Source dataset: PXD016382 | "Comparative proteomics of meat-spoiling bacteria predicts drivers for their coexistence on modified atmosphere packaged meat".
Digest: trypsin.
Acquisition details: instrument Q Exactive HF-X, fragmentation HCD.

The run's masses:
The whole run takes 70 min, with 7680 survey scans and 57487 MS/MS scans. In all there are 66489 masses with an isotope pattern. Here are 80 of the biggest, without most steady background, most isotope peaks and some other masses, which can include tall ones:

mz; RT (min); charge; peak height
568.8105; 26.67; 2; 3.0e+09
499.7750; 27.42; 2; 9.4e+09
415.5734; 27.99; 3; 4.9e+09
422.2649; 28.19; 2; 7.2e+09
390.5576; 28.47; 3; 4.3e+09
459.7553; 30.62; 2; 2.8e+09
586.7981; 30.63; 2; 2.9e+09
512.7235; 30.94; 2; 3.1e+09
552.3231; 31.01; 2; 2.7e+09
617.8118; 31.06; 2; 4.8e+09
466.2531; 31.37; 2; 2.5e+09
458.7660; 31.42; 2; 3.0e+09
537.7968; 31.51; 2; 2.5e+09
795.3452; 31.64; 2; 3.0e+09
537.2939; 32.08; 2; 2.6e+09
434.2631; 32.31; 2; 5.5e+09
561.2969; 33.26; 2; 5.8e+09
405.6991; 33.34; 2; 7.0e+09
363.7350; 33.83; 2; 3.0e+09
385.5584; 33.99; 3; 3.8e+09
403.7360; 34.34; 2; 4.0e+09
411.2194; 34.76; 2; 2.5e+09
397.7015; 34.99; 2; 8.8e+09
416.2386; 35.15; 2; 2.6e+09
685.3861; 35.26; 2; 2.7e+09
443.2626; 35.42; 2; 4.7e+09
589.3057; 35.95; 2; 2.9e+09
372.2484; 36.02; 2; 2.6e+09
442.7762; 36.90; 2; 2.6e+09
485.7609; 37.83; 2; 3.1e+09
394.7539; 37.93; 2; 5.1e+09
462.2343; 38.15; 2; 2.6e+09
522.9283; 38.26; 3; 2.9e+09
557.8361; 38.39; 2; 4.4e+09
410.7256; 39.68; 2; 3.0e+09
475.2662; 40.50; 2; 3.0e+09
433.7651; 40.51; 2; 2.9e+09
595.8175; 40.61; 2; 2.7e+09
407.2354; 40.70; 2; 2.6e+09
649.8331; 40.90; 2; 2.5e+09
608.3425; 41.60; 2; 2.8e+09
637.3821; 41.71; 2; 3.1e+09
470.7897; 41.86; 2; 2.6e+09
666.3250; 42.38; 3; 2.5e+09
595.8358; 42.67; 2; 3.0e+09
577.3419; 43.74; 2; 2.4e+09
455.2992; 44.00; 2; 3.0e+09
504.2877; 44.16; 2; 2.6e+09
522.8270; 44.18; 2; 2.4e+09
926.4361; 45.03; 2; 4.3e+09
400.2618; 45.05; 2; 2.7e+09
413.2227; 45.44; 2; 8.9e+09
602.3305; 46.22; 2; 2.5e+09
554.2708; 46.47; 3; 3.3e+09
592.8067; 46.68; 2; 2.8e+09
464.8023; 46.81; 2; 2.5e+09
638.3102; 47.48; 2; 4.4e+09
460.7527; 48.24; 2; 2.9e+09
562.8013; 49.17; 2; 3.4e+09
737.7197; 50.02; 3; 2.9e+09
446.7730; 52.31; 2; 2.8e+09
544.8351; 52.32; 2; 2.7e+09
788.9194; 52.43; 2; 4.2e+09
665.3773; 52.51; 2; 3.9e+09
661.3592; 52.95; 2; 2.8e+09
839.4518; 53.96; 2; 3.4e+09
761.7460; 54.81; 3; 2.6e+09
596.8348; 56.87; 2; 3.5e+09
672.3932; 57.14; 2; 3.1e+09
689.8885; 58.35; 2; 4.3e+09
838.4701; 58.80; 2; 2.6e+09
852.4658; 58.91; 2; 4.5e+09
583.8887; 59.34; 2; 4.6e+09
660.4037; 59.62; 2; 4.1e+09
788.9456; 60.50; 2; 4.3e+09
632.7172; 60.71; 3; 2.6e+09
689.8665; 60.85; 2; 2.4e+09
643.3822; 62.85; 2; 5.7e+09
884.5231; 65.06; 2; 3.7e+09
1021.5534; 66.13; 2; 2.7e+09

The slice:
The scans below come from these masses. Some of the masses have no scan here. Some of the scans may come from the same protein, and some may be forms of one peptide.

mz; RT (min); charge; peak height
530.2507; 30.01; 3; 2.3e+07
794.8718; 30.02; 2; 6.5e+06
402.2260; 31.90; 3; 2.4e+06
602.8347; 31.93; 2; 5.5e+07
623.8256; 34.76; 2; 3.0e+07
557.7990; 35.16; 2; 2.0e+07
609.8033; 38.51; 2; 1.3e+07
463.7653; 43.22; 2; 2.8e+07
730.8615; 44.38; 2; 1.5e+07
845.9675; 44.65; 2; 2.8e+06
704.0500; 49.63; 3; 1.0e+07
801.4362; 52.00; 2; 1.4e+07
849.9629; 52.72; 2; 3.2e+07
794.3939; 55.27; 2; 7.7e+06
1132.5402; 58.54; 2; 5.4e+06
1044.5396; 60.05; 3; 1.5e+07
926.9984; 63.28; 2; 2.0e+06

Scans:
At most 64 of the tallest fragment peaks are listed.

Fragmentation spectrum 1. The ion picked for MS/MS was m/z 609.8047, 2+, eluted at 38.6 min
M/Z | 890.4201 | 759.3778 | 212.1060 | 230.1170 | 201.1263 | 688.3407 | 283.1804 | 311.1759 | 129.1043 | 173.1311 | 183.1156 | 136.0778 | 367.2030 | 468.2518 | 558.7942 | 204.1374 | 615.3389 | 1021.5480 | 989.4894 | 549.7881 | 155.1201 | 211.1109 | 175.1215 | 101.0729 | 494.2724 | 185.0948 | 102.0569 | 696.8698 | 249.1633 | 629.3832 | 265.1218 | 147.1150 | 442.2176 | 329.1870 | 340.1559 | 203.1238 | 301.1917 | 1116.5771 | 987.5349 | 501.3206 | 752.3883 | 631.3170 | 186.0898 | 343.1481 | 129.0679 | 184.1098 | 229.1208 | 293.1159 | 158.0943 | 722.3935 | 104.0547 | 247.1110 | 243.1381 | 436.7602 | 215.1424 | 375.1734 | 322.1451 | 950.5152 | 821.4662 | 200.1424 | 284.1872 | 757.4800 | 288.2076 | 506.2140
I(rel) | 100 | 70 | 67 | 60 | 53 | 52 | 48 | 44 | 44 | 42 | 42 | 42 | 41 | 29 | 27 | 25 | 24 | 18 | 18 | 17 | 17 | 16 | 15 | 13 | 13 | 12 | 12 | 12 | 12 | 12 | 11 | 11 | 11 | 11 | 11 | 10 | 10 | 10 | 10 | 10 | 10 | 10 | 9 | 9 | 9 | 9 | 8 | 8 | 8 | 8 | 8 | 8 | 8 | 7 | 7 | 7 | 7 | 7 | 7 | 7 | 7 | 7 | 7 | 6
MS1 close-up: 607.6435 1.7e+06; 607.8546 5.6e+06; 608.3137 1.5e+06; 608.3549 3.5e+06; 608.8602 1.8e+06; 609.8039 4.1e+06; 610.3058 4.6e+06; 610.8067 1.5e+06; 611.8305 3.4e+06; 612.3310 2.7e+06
Fragment matches:
101.0729: a2
104.0547: immonium M
129.0679: b2
129.1043: y1-H2O
136.0778: immonium Y
147.1150: y1
173.1311: internal TV-CO
183.1156: internal TV-H2O
201.1263: internal TV
204.1374: y2
212.1060: b3-H2O
230.1170: b3
247.1110: internal YT-H2O
265.1218: internal YT
301.1917: a4
311.1759: b4-H2O
322.1451: internal GYT
329.1870: b4
367.2030: y3
442.2176: b5-H2O
468.2518: y4
631.3170: y5
688.3407: y6
759.3778: y7
890.4201: y8
989.4894: y9
Hits:
- GATVMAGYTYGK - 0.99
Source protein: Penicillin-binding protein 2 (CNY62_01915, A0A291C174)

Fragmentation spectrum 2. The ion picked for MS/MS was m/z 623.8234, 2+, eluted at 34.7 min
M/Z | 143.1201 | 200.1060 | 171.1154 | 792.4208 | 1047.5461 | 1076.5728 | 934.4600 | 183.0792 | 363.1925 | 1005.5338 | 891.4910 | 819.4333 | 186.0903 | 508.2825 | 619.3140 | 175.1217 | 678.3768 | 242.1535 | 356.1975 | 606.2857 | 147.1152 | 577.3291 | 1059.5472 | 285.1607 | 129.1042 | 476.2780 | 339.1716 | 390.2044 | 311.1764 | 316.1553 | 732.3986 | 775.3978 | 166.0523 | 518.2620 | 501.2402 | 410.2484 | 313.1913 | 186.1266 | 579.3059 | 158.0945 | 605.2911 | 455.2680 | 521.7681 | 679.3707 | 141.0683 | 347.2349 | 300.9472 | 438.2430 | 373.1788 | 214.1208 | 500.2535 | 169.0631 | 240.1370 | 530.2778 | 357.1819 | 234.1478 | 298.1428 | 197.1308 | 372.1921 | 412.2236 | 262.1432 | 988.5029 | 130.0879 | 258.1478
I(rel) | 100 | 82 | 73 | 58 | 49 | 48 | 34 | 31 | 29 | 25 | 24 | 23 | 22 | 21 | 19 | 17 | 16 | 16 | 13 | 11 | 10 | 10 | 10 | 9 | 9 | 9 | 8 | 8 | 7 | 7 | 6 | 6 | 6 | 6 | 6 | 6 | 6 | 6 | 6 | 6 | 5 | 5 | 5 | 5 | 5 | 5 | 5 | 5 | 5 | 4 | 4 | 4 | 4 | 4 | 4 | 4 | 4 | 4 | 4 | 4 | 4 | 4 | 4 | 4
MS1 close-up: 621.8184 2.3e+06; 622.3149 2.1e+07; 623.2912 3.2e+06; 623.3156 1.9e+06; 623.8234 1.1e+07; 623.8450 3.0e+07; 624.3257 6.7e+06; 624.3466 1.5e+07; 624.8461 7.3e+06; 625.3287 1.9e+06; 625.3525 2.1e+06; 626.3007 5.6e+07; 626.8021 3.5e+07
Fragment matches:
129.1042: y1-H2O
130.0879: y1-NH3
147.1152: y1
183.0792: b2-NH3
200.1060: b2
262.1432: y2
298.1428: internal LDS-H2O
313.1913: b3
316.1553: internal LDS
357.1819: internal QLD
372.1921: y3-H2O
373.1788: y3-NH3
390.2044: y3
500.2535: y4-H2O
501.2402: y4-NH3
518.2620: y4
579.3059: y10-H2O++
619.3140: y5
732.3986: y6
819.4333: y7
934.4600: y8
1047.5461: y9
Hits:
- AQLDSLTQQDK - 0.90
Source protein: Penicillin-binding protein 2 (CNY62_01915, A0A291C174)
Probably mixed in: AVANVNTTISEK (2+), giving b2 171.1154, b3 242.1535, b4 356.1975, y3 363.1925, b5 455.2680, y4 476.2780, y5 577.3291, y6 678.3768, y7 792.4208, y8 891.4910, y9 1005.5338, y10 1076.5728

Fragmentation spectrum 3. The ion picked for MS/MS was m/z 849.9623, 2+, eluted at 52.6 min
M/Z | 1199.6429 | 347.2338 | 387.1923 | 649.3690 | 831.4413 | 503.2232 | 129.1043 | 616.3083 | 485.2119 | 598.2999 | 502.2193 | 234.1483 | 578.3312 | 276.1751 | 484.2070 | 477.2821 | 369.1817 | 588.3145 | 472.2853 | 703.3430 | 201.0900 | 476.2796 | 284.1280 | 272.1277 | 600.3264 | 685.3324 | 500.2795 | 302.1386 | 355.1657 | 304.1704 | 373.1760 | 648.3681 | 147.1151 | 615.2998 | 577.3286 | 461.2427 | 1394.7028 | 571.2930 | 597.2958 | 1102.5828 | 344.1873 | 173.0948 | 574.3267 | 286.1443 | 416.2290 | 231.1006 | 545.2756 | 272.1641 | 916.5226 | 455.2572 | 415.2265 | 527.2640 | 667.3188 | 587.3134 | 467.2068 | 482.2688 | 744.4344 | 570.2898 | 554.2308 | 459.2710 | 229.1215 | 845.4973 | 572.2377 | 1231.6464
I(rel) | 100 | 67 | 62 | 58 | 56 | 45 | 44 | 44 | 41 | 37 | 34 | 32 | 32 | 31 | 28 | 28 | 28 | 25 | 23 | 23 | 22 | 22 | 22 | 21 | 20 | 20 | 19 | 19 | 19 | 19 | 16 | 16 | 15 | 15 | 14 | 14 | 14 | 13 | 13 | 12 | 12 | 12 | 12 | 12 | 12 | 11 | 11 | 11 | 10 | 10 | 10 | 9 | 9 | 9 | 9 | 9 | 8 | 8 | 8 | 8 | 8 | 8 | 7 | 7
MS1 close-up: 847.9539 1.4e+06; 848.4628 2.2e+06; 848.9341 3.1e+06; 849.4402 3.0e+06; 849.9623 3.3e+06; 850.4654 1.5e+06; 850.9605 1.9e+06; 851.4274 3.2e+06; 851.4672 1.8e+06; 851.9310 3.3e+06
Fragment matches:
129.1043: y1-H2O
147.1151: y1
272.1641: b3
284.1280: internal PGE
286.1443: internal GID
302.1386: internal EAT
355.1657: internal PGEA
369.1817: b4-H2O
387.1923: b4
461.2427: y4
472.2853: a5
482.2688: b5-H2O
500.2795: b5
574.3267: y5
600.3264: y12++
744.4344: y7
916.5226: y9
1102.5828: y11
1199.6429: y12
Hits:
- TGIDLPGEATGIIGQEK - 0.99
Source protein: Penicillin-binding protein 2 (CNY62_01915, A0A291C174)

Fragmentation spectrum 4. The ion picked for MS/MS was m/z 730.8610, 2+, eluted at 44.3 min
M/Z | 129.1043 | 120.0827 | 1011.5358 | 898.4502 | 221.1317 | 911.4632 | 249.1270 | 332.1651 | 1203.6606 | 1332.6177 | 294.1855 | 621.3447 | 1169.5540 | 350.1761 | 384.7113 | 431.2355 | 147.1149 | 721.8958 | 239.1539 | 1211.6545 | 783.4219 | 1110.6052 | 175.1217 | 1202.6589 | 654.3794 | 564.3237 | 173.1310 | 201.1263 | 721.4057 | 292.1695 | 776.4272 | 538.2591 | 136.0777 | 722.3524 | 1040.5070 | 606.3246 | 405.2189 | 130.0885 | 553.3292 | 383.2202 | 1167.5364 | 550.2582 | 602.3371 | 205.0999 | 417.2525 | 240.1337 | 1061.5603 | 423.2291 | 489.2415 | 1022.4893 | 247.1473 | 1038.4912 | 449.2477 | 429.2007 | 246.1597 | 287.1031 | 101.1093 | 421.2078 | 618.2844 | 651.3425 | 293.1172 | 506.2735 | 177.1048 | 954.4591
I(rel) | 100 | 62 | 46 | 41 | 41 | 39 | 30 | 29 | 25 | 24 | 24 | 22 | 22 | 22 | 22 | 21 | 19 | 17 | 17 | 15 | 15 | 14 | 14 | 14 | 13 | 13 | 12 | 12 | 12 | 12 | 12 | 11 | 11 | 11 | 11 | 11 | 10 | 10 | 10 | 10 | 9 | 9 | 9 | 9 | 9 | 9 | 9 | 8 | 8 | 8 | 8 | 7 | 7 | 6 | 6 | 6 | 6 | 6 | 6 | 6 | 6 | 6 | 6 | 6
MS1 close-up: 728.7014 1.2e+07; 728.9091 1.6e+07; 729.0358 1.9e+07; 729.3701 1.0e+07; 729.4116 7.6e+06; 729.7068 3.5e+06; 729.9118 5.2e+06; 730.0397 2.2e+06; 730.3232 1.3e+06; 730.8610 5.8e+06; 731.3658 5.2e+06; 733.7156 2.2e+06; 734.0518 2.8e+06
Fragment matches:
101.1093: a1
120.0827: immonium F
129.1043: y1-H2O
130.0885: y1-NH3
136.0777: immonium Y
147.1149: y1
292.1695: b2
294.1855: y2
405.2189: y3-H2O
423.2291: y3
489.2415: internal PYLD
538.2591: y4
550.2582: b4
618.2844: internal PYLDE
651.3425: y5
722.3524: parent-NH3++
911.4632: y7
1022.4893: y8-H2O
1038.4912: b8
1040.5070: y8
1167.5364: b9
1169.5540: y9
1332.6177: y10
Hits:
- KYEEPYLDEFK - 0.99
Source protein: Signal peptidase I (lepB, A0A1D2KW30)

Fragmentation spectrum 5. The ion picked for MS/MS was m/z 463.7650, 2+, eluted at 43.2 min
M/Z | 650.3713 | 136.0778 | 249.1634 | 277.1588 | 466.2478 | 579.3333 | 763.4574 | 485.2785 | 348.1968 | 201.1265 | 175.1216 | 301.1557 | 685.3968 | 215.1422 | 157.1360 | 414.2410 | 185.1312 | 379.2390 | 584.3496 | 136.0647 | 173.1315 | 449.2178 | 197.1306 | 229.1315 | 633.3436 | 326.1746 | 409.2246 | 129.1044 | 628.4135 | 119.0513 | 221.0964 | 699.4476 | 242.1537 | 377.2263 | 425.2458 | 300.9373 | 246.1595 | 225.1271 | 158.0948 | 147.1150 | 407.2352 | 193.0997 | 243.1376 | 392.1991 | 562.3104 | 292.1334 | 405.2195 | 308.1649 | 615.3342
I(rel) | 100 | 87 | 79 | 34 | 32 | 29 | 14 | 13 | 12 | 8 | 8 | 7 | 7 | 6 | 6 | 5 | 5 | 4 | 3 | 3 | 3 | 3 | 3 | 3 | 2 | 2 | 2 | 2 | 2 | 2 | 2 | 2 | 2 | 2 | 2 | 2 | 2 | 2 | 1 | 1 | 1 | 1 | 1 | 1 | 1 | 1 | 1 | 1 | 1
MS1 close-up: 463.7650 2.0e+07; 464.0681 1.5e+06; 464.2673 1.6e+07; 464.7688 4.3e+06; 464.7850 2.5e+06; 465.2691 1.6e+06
Fragment matches:
136.0778: immonium Y
157.1360: internal LA-CO
158.0948: y1-NH3
175.1216: y1
185.1312: internal LA
193.0997: internal GY-CO
221.0964: internal GY
229.1315: y2-NH3
242.1537: internal ALG
246.1595: y2
249.1634: a2
277.1588: b2
292.1334: internal GYA
348.1968: b3
392.1991: y3-NH3
405.2195: internal ALGY
409.2246: y3
449.2178: y4-NH3
466.2478: y4
562.3104: y5-NH3
579.3333: y5
633.3436: y6-NH3
650.3713: y6
763.4574: y7
Hits:
- YLALGYAR - 0.99
Source protein: Penicillin-binding protein 2 (CNY62_01915, A0A291C174)

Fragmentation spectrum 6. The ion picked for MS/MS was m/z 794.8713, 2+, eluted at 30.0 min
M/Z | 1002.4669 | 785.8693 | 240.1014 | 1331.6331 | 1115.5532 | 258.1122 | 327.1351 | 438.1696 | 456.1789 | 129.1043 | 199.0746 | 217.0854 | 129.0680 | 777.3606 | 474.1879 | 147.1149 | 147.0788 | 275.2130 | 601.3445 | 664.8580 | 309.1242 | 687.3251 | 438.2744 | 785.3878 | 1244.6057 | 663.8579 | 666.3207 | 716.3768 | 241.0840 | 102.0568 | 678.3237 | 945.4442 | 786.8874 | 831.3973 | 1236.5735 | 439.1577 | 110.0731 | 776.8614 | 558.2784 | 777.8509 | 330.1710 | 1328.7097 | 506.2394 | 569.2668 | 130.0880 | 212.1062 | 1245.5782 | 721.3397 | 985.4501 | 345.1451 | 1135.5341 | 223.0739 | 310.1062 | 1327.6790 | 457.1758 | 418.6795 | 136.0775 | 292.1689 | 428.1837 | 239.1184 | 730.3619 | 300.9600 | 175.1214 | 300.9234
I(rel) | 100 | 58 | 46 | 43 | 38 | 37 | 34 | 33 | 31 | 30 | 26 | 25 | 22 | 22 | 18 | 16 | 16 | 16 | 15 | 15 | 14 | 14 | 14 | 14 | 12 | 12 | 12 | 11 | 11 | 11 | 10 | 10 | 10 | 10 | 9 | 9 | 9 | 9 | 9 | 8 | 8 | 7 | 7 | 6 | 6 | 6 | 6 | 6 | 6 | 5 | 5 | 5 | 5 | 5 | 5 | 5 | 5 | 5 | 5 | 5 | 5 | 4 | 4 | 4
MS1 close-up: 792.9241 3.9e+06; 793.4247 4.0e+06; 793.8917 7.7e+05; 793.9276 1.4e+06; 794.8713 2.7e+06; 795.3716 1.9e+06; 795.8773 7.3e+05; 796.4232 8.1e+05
Fragment matches:
102.0568: a1
129.1043: y1-H2O
130.0880: y1-NH3
136.0775: immonium Y
147.1149: y1
199.0746: internal SE-H2O
217.0854: internal SE
240.1014: b2-H2O
241.0840: b2-NH3
258.1122: b2
275.2130: y2
292.1689: internal YK
327.1351: b3-H2O
330.1710: internal SEI
345.1451: b3
438.2744: y3
456.1789: b4-H2O
474.1879: b4
558.2784: y9++
569.2668: b5-H2O
601.3445: y4
666.3207: y11++
716.3768: y5
721.3397: y12-H2O++
785.8693: parent-H2O++
831.3973: y6
945.4442: y7
985.4501: y8-NH3
1002.4669: y8
1115.5532: y9
1244.6057: y10
1331.6331: y11
Hits:
- EQSEIGNDDYYKK - 0.99
Source protein: Penicillin-binding protein 2 (CNY62_01915, A0A291C174)

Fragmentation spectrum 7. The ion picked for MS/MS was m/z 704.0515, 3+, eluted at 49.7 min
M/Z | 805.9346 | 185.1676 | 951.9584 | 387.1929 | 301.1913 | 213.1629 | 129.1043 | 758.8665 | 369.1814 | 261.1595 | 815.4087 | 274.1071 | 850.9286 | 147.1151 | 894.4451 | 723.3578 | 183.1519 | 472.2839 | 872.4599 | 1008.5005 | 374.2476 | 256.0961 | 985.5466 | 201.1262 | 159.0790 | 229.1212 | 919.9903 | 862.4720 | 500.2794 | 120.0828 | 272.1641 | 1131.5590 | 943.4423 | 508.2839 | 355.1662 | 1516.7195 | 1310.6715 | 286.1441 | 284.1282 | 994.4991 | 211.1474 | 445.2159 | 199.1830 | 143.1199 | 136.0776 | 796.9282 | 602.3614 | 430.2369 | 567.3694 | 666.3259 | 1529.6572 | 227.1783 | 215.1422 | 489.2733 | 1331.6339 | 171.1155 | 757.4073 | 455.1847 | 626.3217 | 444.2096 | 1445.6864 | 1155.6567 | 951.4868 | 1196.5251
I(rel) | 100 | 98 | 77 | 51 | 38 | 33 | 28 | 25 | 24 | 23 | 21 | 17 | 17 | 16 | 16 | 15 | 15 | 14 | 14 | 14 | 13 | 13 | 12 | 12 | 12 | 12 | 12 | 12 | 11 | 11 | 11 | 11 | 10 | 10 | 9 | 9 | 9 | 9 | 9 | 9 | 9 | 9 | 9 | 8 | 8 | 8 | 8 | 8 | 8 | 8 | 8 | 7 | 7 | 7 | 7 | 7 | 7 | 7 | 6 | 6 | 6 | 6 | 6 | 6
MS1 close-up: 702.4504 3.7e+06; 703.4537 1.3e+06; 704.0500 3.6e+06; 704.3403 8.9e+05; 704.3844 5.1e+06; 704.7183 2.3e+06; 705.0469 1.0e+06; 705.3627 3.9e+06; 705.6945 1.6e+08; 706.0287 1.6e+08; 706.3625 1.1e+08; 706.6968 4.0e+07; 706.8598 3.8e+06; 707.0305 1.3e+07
Against scan 3, this peptide measures about 411.22 Da heavier. Shared peaks include that scan's b3, b4, b5 and y1. Moved by the same mass, divided by the ion's charge: scan 3's y4 to 872.4599 (y8 here), y5 to 985.5466 (y9 here), y7 to 1155.6567 (y11 here), y12++ to 805.9346 (y16++ here).
Fragment matches:
129.1043: y1-H2O
147.1151: y1
159.0790: b2
272.1641: b3
284.1282: internal PGE
286.1441: internal GID
301.1913: y3
355.1662: internal PGEA
369.1814: b4-H2O
387.1929: b4
430.2369: y4
472.2839: a5
500.2794: b5
757.4073: y15++
796.9282: y16-H2O++
805.9346: y16++
862.4720: y17++
872.4599: y8
919.9903: y18++
985.5466: y9
994.4991: b11-H2O
1155.6567: y11
Hits:
- TGIDLPGEATGIIGQEKEPGK - 0.99
Source protein: Penicillin-binding protein 2 (CNY62_01915, A0A291C174)

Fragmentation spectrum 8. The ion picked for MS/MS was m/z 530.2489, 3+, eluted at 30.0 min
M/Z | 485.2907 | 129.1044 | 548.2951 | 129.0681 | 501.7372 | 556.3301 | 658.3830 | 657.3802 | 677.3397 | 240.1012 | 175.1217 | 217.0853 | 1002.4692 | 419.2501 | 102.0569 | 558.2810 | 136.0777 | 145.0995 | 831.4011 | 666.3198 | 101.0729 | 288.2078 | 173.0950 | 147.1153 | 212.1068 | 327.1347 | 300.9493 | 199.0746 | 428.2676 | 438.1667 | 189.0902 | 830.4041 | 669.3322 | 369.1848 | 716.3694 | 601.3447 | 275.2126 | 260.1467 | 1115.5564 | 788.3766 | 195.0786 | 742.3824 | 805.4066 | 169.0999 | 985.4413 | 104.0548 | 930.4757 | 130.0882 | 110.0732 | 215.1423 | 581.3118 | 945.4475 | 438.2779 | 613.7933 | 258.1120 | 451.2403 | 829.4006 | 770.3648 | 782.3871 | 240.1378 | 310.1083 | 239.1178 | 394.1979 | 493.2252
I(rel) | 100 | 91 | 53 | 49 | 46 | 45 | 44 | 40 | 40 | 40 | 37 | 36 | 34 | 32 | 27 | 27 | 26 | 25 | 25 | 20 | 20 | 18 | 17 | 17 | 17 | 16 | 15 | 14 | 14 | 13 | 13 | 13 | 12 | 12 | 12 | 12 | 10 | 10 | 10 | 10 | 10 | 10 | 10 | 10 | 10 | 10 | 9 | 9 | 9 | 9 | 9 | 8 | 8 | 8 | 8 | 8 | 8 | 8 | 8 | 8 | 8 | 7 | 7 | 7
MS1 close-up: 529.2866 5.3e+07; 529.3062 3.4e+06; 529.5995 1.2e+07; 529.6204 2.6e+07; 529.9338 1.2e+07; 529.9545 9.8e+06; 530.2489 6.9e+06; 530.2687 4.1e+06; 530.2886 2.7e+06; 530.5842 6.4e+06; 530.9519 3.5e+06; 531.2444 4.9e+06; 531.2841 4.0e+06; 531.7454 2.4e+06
Same neutral mass as scan 6, in a different charge state and at about the same time. Recurring here: scan 6's y4, y5, y6, y7, y8, y9, y9++ and y11++.
Fragment matches:
101.0729: immonium Q
102.0569: a1
129.1044: y1-H2O
130.0882: y1-NH3
136.0777: immonium Y
147.1153: y1
240.1012: b2-H2O
258.1120: b2
275.2126: y2
327.1347: b3-H2O
438.2779: y3
493.2252: y8-NH3++
501.7372: y8++
558.2810: y9++
601.3447: y4
613.7933: y10-H2O++
666.3198: y11++
716.3694: y5
831.4011: y6
945.4475: y7
985.4413: y8-NH3
1002.4692: y8
1115.5564: y9
Hits:
- EQSEIGNDDYYKK - 0.99
Source protein: Penicillin-binding protein 2 (CNY62_01915, A0A291C174)

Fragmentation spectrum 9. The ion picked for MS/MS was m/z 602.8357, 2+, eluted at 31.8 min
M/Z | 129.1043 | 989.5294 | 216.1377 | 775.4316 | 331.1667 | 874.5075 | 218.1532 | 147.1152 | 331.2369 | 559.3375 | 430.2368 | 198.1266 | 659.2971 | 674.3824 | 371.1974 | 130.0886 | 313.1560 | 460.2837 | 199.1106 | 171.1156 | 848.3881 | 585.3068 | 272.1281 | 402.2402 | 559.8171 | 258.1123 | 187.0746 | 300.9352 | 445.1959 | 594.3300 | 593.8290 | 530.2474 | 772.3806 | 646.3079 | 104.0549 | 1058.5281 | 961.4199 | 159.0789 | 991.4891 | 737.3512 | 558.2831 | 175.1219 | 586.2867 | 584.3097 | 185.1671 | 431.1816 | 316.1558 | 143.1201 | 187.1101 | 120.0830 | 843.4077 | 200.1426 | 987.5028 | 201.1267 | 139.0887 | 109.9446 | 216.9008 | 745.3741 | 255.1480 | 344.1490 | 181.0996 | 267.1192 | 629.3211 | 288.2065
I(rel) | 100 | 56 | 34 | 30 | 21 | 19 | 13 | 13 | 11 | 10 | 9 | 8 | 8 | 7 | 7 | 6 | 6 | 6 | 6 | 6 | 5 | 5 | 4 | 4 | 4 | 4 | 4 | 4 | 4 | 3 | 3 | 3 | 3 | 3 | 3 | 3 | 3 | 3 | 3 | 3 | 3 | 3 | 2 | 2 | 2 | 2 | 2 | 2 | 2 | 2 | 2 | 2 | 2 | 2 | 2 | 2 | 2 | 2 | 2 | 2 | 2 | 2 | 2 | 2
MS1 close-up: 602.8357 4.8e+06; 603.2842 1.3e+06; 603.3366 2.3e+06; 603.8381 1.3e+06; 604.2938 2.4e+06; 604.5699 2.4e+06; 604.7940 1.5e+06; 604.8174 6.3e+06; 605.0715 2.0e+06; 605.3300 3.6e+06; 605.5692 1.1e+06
Fragment matches:
129.1043: y1-H2O
130.0886: y1-NH3
147.1152: y1
198.1266: b2-H2O
199.1106: b2-NH3
200.1426: y2-H2O
201.1267: y2-NH3
216.1377: b2
218.1532: y2
313.1560: b3-H2O
316.1558: internal DVT
331.1667: b3
331.2369: y3
344.1490: internal DVE
402.2402: a4
430.2368: b4
431.1816: internal DVTD
445.1959: internal TDVE
460.2837: y4
593.8290: parent-H2O++
594.3300: parent-H2O++ M+1
646.3079: b6
674.3824: y6
775.4316: y7
874.5075: y8
987.5028: b9
989.5294: y9
Hits:
- SKDVTDVEIAK - 0.99
Source protein: Penicillin-binding protein 2 (CNY62_01915, A0A291C174)

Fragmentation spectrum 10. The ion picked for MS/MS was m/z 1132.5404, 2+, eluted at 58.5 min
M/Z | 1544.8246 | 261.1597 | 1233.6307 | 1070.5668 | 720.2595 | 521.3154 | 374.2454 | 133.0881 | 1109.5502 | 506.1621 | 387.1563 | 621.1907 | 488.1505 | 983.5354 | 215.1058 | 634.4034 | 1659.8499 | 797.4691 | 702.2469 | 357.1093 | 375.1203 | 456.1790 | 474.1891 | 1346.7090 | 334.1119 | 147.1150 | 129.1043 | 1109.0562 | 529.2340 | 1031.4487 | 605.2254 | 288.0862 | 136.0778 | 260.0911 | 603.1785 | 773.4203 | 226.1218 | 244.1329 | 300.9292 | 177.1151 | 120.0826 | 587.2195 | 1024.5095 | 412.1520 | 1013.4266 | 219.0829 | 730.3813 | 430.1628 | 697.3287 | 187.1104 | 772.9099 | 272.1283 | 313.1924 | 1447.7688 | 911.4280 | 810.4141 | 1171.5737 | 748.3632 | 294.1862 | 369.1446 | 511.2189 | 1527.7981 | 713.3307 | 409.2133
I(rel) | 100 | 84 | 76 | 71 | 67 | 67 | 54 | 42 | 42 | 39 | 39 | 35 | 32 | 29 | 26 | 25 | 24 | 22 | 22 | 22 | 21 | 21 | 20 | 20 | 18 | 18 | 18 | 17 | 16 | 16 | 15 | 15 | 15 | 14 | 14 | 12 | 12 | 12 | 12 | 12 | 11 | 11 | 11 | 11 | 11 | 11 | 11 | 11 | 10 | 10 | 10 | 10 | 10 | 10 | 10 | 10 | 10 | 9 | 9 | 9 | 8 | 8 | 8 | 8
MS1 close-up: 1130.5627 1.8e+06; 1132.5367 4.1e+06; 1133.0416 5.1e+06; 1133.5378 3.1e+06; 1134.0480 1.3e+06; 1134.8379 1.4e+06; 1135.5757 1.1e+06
Fragment matches:
120.0826: immonium F
129.1043: y1-H2O
136.0778: immonium Y
147.1150: y1
187.1104: a2
215.1058: b2
219.0829: internal SM
244.1329: a3
260.0911: internal GDS
261.1597: y2
272.1283: b3
288.0862: internal DGD
334.1119: internal DSM
369.1446: b4-H2O
374.2454: y3
375.1203: internal DGDS
387.1563: b4
456.1790: b5-H2O
474.1891: b5
521.3154: y4
587.2195: b6-H2O
634.4034: y5
702.2469: b7-H2O
720.2595: b7
772.9099: y13++
797.4691: y6
983.5354: y8
1031.4487: b10
1070.5668: y9
1233.6307: y10
1346.7090: y11
1447.7688: y12
1527.7981: y13-NH3
1544.8246: y13
1659.8499: y14
Hits:
- VDGDSMDPTLYSGEYLFINK - 0.99
Source protein: Signal peptidase I (lepB, A0A1D2KW30)

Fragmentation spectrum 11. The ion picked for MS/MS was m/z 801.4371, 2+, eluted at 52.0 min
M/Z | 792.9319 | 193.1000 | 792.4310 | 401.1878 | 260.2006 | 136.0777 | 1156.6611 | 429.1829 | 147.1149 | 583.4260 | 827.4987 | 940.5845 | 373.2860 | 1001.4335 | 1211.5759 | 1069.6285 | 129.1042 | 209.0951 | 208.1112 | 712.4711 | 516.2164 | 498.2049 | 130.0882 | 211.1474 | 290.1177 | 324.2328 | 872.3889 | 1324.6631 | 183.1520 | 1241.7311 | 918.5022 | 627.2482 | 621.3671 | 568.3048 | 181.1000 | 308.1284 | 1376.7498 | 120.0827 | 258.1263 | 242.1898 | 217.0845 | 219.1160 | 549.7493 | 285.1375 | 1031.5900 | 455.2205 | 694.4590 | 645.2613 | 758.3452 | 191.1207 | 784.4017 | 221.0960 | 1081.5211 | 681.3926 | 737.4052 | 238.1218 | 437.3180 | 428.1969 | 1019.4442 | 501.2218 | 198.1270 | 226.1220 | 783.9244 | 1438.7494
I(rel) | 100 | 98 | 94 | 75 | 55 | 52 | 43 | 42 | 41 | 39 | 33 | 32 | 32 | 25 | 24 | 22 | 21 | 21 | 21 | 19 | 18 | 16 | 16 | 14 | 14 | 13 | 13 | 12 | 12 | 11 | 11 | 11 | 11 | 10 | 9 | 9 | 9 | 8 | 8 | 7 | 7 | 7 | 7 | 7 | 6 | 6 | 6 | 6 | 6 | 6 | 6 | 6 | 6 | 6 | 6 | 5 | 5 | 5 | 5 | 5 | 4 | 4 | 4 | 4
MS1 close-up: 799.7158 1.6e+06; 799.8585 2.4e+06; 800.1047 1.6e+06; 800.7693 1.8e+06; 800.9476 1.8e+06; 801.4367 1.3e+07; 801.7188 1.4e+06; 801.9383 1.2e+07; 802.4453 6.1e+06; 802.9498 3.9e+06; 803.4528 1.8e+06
Fragment matches:
129.1042: y1-H2O
130.0882: y1-NH3
136.0777: immonium Y
147.1149: y1
183.1520: internal PI-CO
193.1000: internal GY-CO
198.1270: a2
208.1112: b2-H2O
209.0951: b2-NH3
211.1474: internal PI
217.0845: internal SE
221.0960: internal GY
226.1220: b2
242.1898: y2-H2O
260.2006: y2
290.1177: internal GYS-H2O
308.1284: internal GYS
324.2328: internal PII
373.2860: y3
428.1969: b4-H2O
429.1829: b4-NH3
437.3180: internal PIIL
455.2205: internal IDEP
516.2164: b5-NH3
583.4260: y5
645.2613: b6-NH3
694.4590: y6-H2O
712.4711: y6
737.4052: y13++
758.3452: b7-NH3
792.4310: parent-H2O++
792.9319: parent-H2O++ M+1
827.4987: y7
872.3889: b8-H2O
940.5845: y8
1001.4335: b9-H2O
1019.4442: b9
1069.6285: y9
1156.6611: y10
1211.5759: b11-H2O
1324.6631: b12-H2O
1376.7498: y12
Hits:
- QPGYSEIDEPIILK - 0.99
Source protein: Penicillin-binding protein 2 (CNY62_01915, A0A291C174)

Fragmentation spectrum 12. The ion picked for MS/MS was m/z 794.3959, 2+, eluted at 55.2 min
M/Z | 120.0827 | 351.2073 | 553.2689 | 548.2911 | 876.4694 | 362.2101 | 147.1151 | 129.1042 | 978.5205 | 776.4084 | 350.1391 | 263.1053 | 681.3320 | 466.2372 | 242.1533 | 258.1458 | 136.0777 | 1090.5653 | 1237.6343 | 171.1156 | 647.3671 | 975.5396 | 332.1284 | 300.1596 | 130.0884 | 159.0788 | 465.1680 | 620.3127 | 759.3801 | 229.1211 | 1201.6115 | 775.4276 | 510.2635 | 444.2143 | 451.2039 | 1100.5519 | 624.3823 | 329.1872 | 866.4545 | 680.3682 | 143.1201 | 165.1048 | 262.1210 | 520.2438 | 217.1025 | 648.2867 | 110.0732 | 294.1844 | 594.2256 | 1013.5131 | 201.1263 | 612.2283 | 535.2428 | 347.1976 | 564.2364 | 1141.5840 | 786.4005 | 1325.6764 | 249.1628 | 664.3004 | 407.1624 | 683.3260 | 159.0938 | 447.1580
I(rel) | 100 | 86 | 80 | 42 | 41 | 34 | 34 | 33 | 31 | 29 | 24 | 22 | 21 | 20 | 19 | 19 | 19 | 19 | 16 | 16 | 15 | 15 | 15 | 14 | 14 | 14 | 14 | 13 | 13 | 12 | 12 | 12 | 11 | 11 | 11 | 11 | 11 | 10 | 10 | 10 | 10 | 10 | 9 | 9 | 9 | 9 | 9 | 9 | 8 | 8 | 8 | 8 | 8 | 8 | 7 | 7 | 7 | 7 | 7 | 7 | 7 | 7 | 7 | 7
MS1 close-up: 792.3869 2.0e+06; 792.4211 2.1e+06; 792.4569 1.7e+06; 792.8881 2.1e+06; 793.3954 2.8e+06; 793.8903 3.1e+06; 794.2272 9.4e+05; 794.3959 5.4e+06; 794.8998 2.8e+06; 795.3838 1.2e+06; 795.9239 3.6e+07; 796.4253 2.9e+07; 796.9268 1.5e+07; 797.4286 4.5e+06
Fragment matches:
120.0827: immonium F
129.1042: y1-H2O
130.0884: y1-NH3
136.0777: immonium Y
147.1151: y1
159.0788: b2
159.0938: immonium W
258.1458: b3
300.1596: internal AVE
329.1872: y3-H2O
347.1976: y3
510.2635: y4
680.3682: y6
866.4545: y7
1013.5131: y8
1100.5519: y9
1201.6115: y10
Hits:
- SAVETSFWGIYAEK - 0.90
Source protein: o-succinylbenzoate synthase (menC, A0A291BYF5)

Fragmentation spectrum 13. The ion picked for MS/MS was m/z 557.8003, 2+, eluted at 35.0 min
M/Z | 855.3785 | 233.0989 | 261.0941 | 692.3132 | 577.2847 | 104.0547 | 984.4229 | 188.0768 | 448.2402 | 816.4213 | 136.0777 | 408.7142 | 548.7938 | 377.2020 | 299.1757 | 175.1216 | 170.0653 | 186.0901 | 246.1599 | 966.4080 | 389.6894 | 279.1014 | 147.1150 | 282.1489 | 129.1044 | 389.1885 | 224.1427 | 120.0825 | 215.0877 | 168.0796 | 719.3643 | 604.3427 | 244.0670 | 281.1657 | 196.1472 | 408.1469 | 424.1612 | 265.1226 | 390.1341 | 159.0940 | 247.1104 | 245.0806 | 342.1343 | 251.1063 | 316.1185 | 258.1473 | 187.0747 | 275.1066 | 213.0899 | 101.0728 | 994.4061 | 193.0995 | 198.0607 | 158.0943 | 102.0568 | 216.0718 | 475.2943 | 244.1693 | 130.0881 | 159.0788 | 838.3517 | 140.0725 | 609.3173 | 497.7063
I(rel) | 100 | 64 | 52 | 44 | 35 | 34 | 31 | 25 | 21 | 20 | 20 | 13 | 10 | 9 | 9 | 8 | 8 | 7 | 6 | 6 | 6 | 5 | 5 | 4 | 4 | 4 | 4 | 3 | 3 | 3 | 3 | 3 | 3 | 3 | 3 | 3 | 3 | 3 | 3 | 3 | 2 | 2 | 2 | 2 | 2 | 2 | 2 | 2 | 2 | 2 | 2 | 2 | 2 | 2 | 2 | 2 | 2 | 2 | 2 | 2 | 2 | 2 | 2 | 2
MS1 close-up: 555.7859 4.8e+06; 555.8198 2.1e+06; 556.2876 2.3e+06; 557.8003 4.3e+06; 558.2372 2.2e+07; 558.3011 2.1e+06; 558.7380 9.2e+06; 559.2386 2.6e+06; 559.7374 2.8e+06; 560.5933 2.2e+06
Fragment matches:
101.0728: a1
102.0568: immonium E
129.1044: y1-H2O
130.0881: y1-NH3
147.1150: y1
158.0943: a2
168.0796: b2-H2O
186.0901: b2
258.1473: y2-NH3
281.1657: b3-H2O
282.1489: b3-NH3
299.1757: b3
408.7142: y7++
475.2943: y4
548.7938: parent-H2O++
604.3427: y5
719.3643: y6
816.4213: y7
Hits:
- QGLPDESLQK - 0.90
Source protein: Penicillin-binding protein 2 (CNY62_01915, A0A291C174)
Probably mixed in: MEYDEAMAR (2+), giving y1 175.1216, y2 246.1599, b2 261.0941, y3 377.2020, b3 424.1612, y4 448.2402, y5 577.2847, y6 692.3132, y7 855.3785, y8 984.4229

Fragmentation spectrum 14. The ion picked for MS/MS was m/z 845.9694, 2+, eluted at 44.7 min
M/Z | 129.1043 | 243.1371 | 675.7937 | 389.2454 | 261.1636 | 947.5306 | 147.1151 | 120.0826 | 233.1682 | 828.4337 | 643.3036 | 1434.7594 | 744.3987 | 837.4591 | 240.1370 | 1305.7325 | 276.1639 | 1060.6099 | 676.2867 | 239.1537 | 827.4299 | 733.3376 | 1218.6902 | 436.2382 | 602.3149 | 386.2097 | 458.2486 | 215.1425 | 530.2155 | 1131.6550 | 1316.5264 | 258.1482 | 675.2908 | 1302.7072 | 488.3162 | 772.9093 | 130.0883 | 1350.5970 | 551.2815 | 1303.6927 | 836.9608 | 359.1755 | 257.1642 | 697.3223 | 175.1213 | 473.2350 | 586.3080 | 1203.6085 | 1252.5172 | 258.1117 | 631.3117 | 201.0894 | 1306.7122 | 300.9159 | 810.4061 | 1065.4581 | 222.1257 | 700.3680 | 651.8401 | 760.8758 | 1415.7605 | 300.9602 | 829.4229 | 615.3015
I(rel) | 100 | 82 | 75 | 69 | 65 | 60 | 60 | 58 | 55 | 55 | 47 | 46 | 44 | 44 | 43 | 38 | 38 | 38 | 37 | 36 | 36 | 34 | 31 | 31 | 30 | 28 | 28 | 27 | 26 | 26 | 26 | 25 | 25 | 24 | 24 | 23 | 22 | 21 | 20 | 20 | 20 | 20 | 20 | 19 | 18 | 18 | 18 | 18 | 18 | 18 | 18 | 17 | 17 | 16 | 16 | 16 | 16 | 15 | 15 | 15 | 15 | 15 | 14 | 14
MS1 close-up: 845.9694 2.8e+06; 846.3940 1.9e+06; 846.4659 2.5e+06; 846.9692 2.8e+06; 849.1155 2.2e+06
Fragment matches:
120.0826: immonium F
129.1043: y1-H2O
130.0883: y1-NH3
147.1151: y1
215.1425: internal LT
239.1537: b2-H2O
240.1370: b2-NH3
243.1371: internal IE
257.1642: b2
258.1117: internal QE
258.1482: y2-H2O
276.1639: y2
359.1755: internal PNF
386.2097: b3
389.2454: y3
458.2486: internal PNFV
473.2350: b4
488.3162: y4
602.3149: b11++
631.3117: b6
651.8401: b12++
744.3987: b7
772.9093: b14++
827.4299: b8-H2O
828.4337: b8-NH3
836.9608: parent-H2O++
837.4591: parent-NH3++
947.5306: y8
1060.6099: y9
1131.6550: y10
1203.6085: b11
1218.6902: y11
1302.7072: b12
1305.7325: y12
1415.7605: b13
1434.7594: y13
Hits:
- KQESSALTPNFVIEK - 0.99
Source protein: Signal peptidase I (lepB, A0A1D2KW30)

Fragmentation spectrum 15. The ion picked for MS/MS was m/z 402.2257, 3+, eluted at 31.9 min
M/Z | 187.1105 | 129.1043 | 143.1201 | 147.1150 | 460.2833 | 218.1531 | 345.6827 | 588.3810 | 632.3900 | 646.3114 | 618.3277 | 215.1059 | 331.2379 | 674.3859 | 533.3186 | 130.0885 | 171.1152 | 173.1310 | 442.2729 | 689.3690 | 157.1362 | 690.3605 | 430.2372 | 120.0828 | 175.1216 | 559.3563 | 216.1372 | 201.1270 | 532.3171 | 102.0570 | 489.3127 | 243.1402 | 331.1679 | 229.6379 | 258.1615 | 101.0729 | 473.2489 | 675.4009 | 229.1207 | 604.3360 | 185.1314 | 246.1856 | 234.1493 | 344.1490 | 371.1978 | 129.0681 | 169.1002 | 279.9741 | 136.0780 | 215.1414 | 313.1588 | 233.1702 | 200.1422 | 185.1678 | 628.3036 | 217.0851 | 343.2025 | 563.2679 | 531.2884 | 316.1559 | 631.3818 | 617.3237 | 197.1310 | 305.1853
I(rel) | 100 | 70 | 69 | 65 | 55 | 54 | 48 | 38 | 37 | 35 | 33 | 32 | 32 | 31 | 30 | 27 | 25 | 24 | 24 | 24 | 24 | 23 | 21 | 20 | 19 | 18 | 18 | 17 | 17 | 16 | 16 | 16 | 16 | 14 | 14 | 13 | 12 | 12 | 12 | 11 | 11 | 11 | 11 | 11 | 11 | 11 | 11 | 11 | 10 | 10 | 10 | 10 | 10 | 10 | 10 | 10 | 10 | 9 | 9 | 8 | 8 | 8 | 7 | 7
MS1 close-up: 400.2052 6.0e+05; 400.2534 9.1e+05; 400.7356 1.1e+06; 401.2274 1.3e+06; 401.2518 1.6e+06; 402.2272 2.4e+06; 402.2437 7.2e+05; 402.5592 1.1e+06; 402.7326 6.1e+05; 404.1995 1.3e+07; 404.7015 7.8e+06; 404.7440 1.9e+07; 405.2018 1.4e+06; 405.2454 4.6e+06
The same neutral mass as scan 9, in a different charge state and at about the same time. The peaks in common include that scan's b3, b4, b6, y1, y2, y3, y4 and y6.
Fragment matches:
102.0570: immonium E
129.1043: y1-H2O
130.0885: y1-NH3
147.1150: y1
200.1422: y2-H2O
201.1270: y2-NH3
216.1372: b2
218.1531: y2
313.1588: b3-H2O
316.1559: internal DVT
331.1679: b3
331.2379: y3
343.2025: internal KDV
344.1490: internal DVE
430.2372: b4
442.2729: y4-H2O
460.2833: y4
531.2884: b5
559.3563: y5
628.3036: b6-H2O
646.3114: b6
674.3859: y6
Hits:
- SKDVTDVEIAK - 0.99
Source protein: Penicillin-binding protein 2 (CNY62_01915, A0A291C174)

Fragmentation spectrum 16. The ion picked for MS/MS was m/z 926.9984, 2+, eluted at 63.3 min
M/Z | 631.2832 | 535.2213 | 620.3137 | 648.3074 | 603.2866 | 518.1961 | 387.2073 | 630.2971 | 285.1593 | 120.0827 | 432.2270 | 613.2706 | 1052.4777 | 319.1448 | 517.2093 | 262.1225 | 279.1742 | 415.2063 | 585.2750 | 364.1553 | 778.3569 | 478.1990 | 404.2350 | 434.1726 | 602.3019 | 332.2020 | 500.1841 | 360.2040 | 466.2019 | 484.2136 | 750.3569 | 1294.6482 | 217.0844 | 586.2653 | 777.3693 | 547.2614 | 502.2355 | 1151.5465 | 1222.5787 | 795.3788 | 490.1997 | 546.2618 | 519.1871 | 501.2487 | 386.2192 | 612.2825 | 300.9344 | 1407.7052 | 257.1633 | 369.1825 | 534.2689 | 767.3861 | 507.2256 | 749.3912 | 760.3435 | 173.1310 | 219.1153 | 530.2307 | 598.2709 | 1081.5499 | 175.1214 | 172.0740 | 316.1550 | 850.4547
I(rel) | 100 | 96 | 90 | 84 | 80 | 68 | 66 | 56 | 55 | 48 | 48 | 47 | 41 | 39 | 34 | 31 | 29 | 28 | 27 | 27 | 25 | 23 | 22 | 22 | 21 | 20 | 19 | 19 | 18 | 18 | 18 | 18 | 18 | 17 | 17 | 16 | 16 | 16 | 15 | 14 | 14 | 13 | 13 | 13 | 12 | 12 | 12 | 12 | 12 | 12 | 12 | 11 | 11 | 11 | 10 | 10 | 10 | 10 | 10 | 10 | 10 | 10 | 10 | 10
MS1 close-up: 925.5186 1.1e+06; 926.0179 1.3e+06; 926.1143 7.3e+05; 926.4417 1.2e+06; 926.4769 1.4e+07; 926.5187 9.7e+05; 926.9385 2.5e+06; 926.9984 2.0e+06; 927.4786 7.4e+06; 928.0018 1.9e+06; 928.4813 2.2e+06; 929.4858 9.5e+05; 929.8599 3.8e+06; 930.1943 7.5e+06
Fragment matches:
120.0827: immonium F
257.1633: y2-H2O
598.2709: y4
1081.5499: y8
Hits:
- VGGLFNALEIIQYC[Carbamidomethyl]QK - 0.60
- something unlisted - 0.40
Source protein: o-succinylbenzoate synthase (menC, A0A291BYF5), if the peptide is right

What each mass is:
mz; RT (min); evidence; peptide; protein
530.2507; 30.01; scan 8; EQSEIGNDDYYKK; Penicillin-binding protein 2 (A0A291C174)
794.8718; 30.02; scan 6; EQSEIGNDDYYKK; Penicillin-binding protein 2 (A0A291C174)
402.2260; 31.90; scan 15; SKDVTDVEIAK; Penicillin-binding protein 2 (A0A291C174)
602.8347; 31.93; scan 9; SKDVTDVEIAK; Penicillin-binding protein 2 (A0A291C174)
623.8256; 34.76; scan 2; AQLDSLTQQDK; Penicillin-binding protein 2 (A0A291C174)
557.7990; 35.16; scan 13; QGLPDESLQK; Penicillin-binding protein 2 (A0A291C174)
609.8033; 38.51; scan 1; GATVMAGYTYGK; Penicillin-binding protein 2 (A0A291C174)
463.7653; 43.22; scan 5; YLALGYAR; Penicillin-binding protein 2 (A0A291C174)
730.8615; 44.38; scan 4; KYEEPYLDEFK; lepB
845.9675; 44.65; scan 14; KQESSALTPNFVIEK; lepB
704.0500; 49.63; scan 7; TGIDLPGEATGIIGQEKEPGK; Penicillin-binding protein 2 (A0A291C174)
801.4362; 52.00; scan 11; QPGYSEIDEPIILK; Penicillin-binding protein 2 (A0A291C174)
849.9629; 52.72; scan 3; TGIDLPGEATGIIGQEK; Penicillin-binding protein 2 (A0A291C174)
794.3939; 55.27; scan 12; SAVETSFWGIYAEK; menC
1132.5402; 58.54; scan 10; VDGDSMDPTLYSGEYLFINK; lepB
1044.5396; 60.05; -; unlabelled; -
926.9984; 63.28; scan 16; VGGLFNALEIIQYC[Carbamidomethyl]QK (uncertain); menC, if the peptide is right

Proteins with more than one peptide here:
- Scans 1, 2, 3, 5, 6, 7, 8, 9, 11, 13 and 15: 9 peptides of Penicillin-binding protein 2 (CNY62_01915, A0A291C174). These scans cover residues 141-153, 161-171, 193-203, 242-259, 388-413 and 485-505 of its 708 residues.
- Scans 4, 10 and 14: 3 peptides of Signal peptidase I (lepB, A0A1D2KW30). These scans cover residues 35-54 and 101-126 of its 168 residues.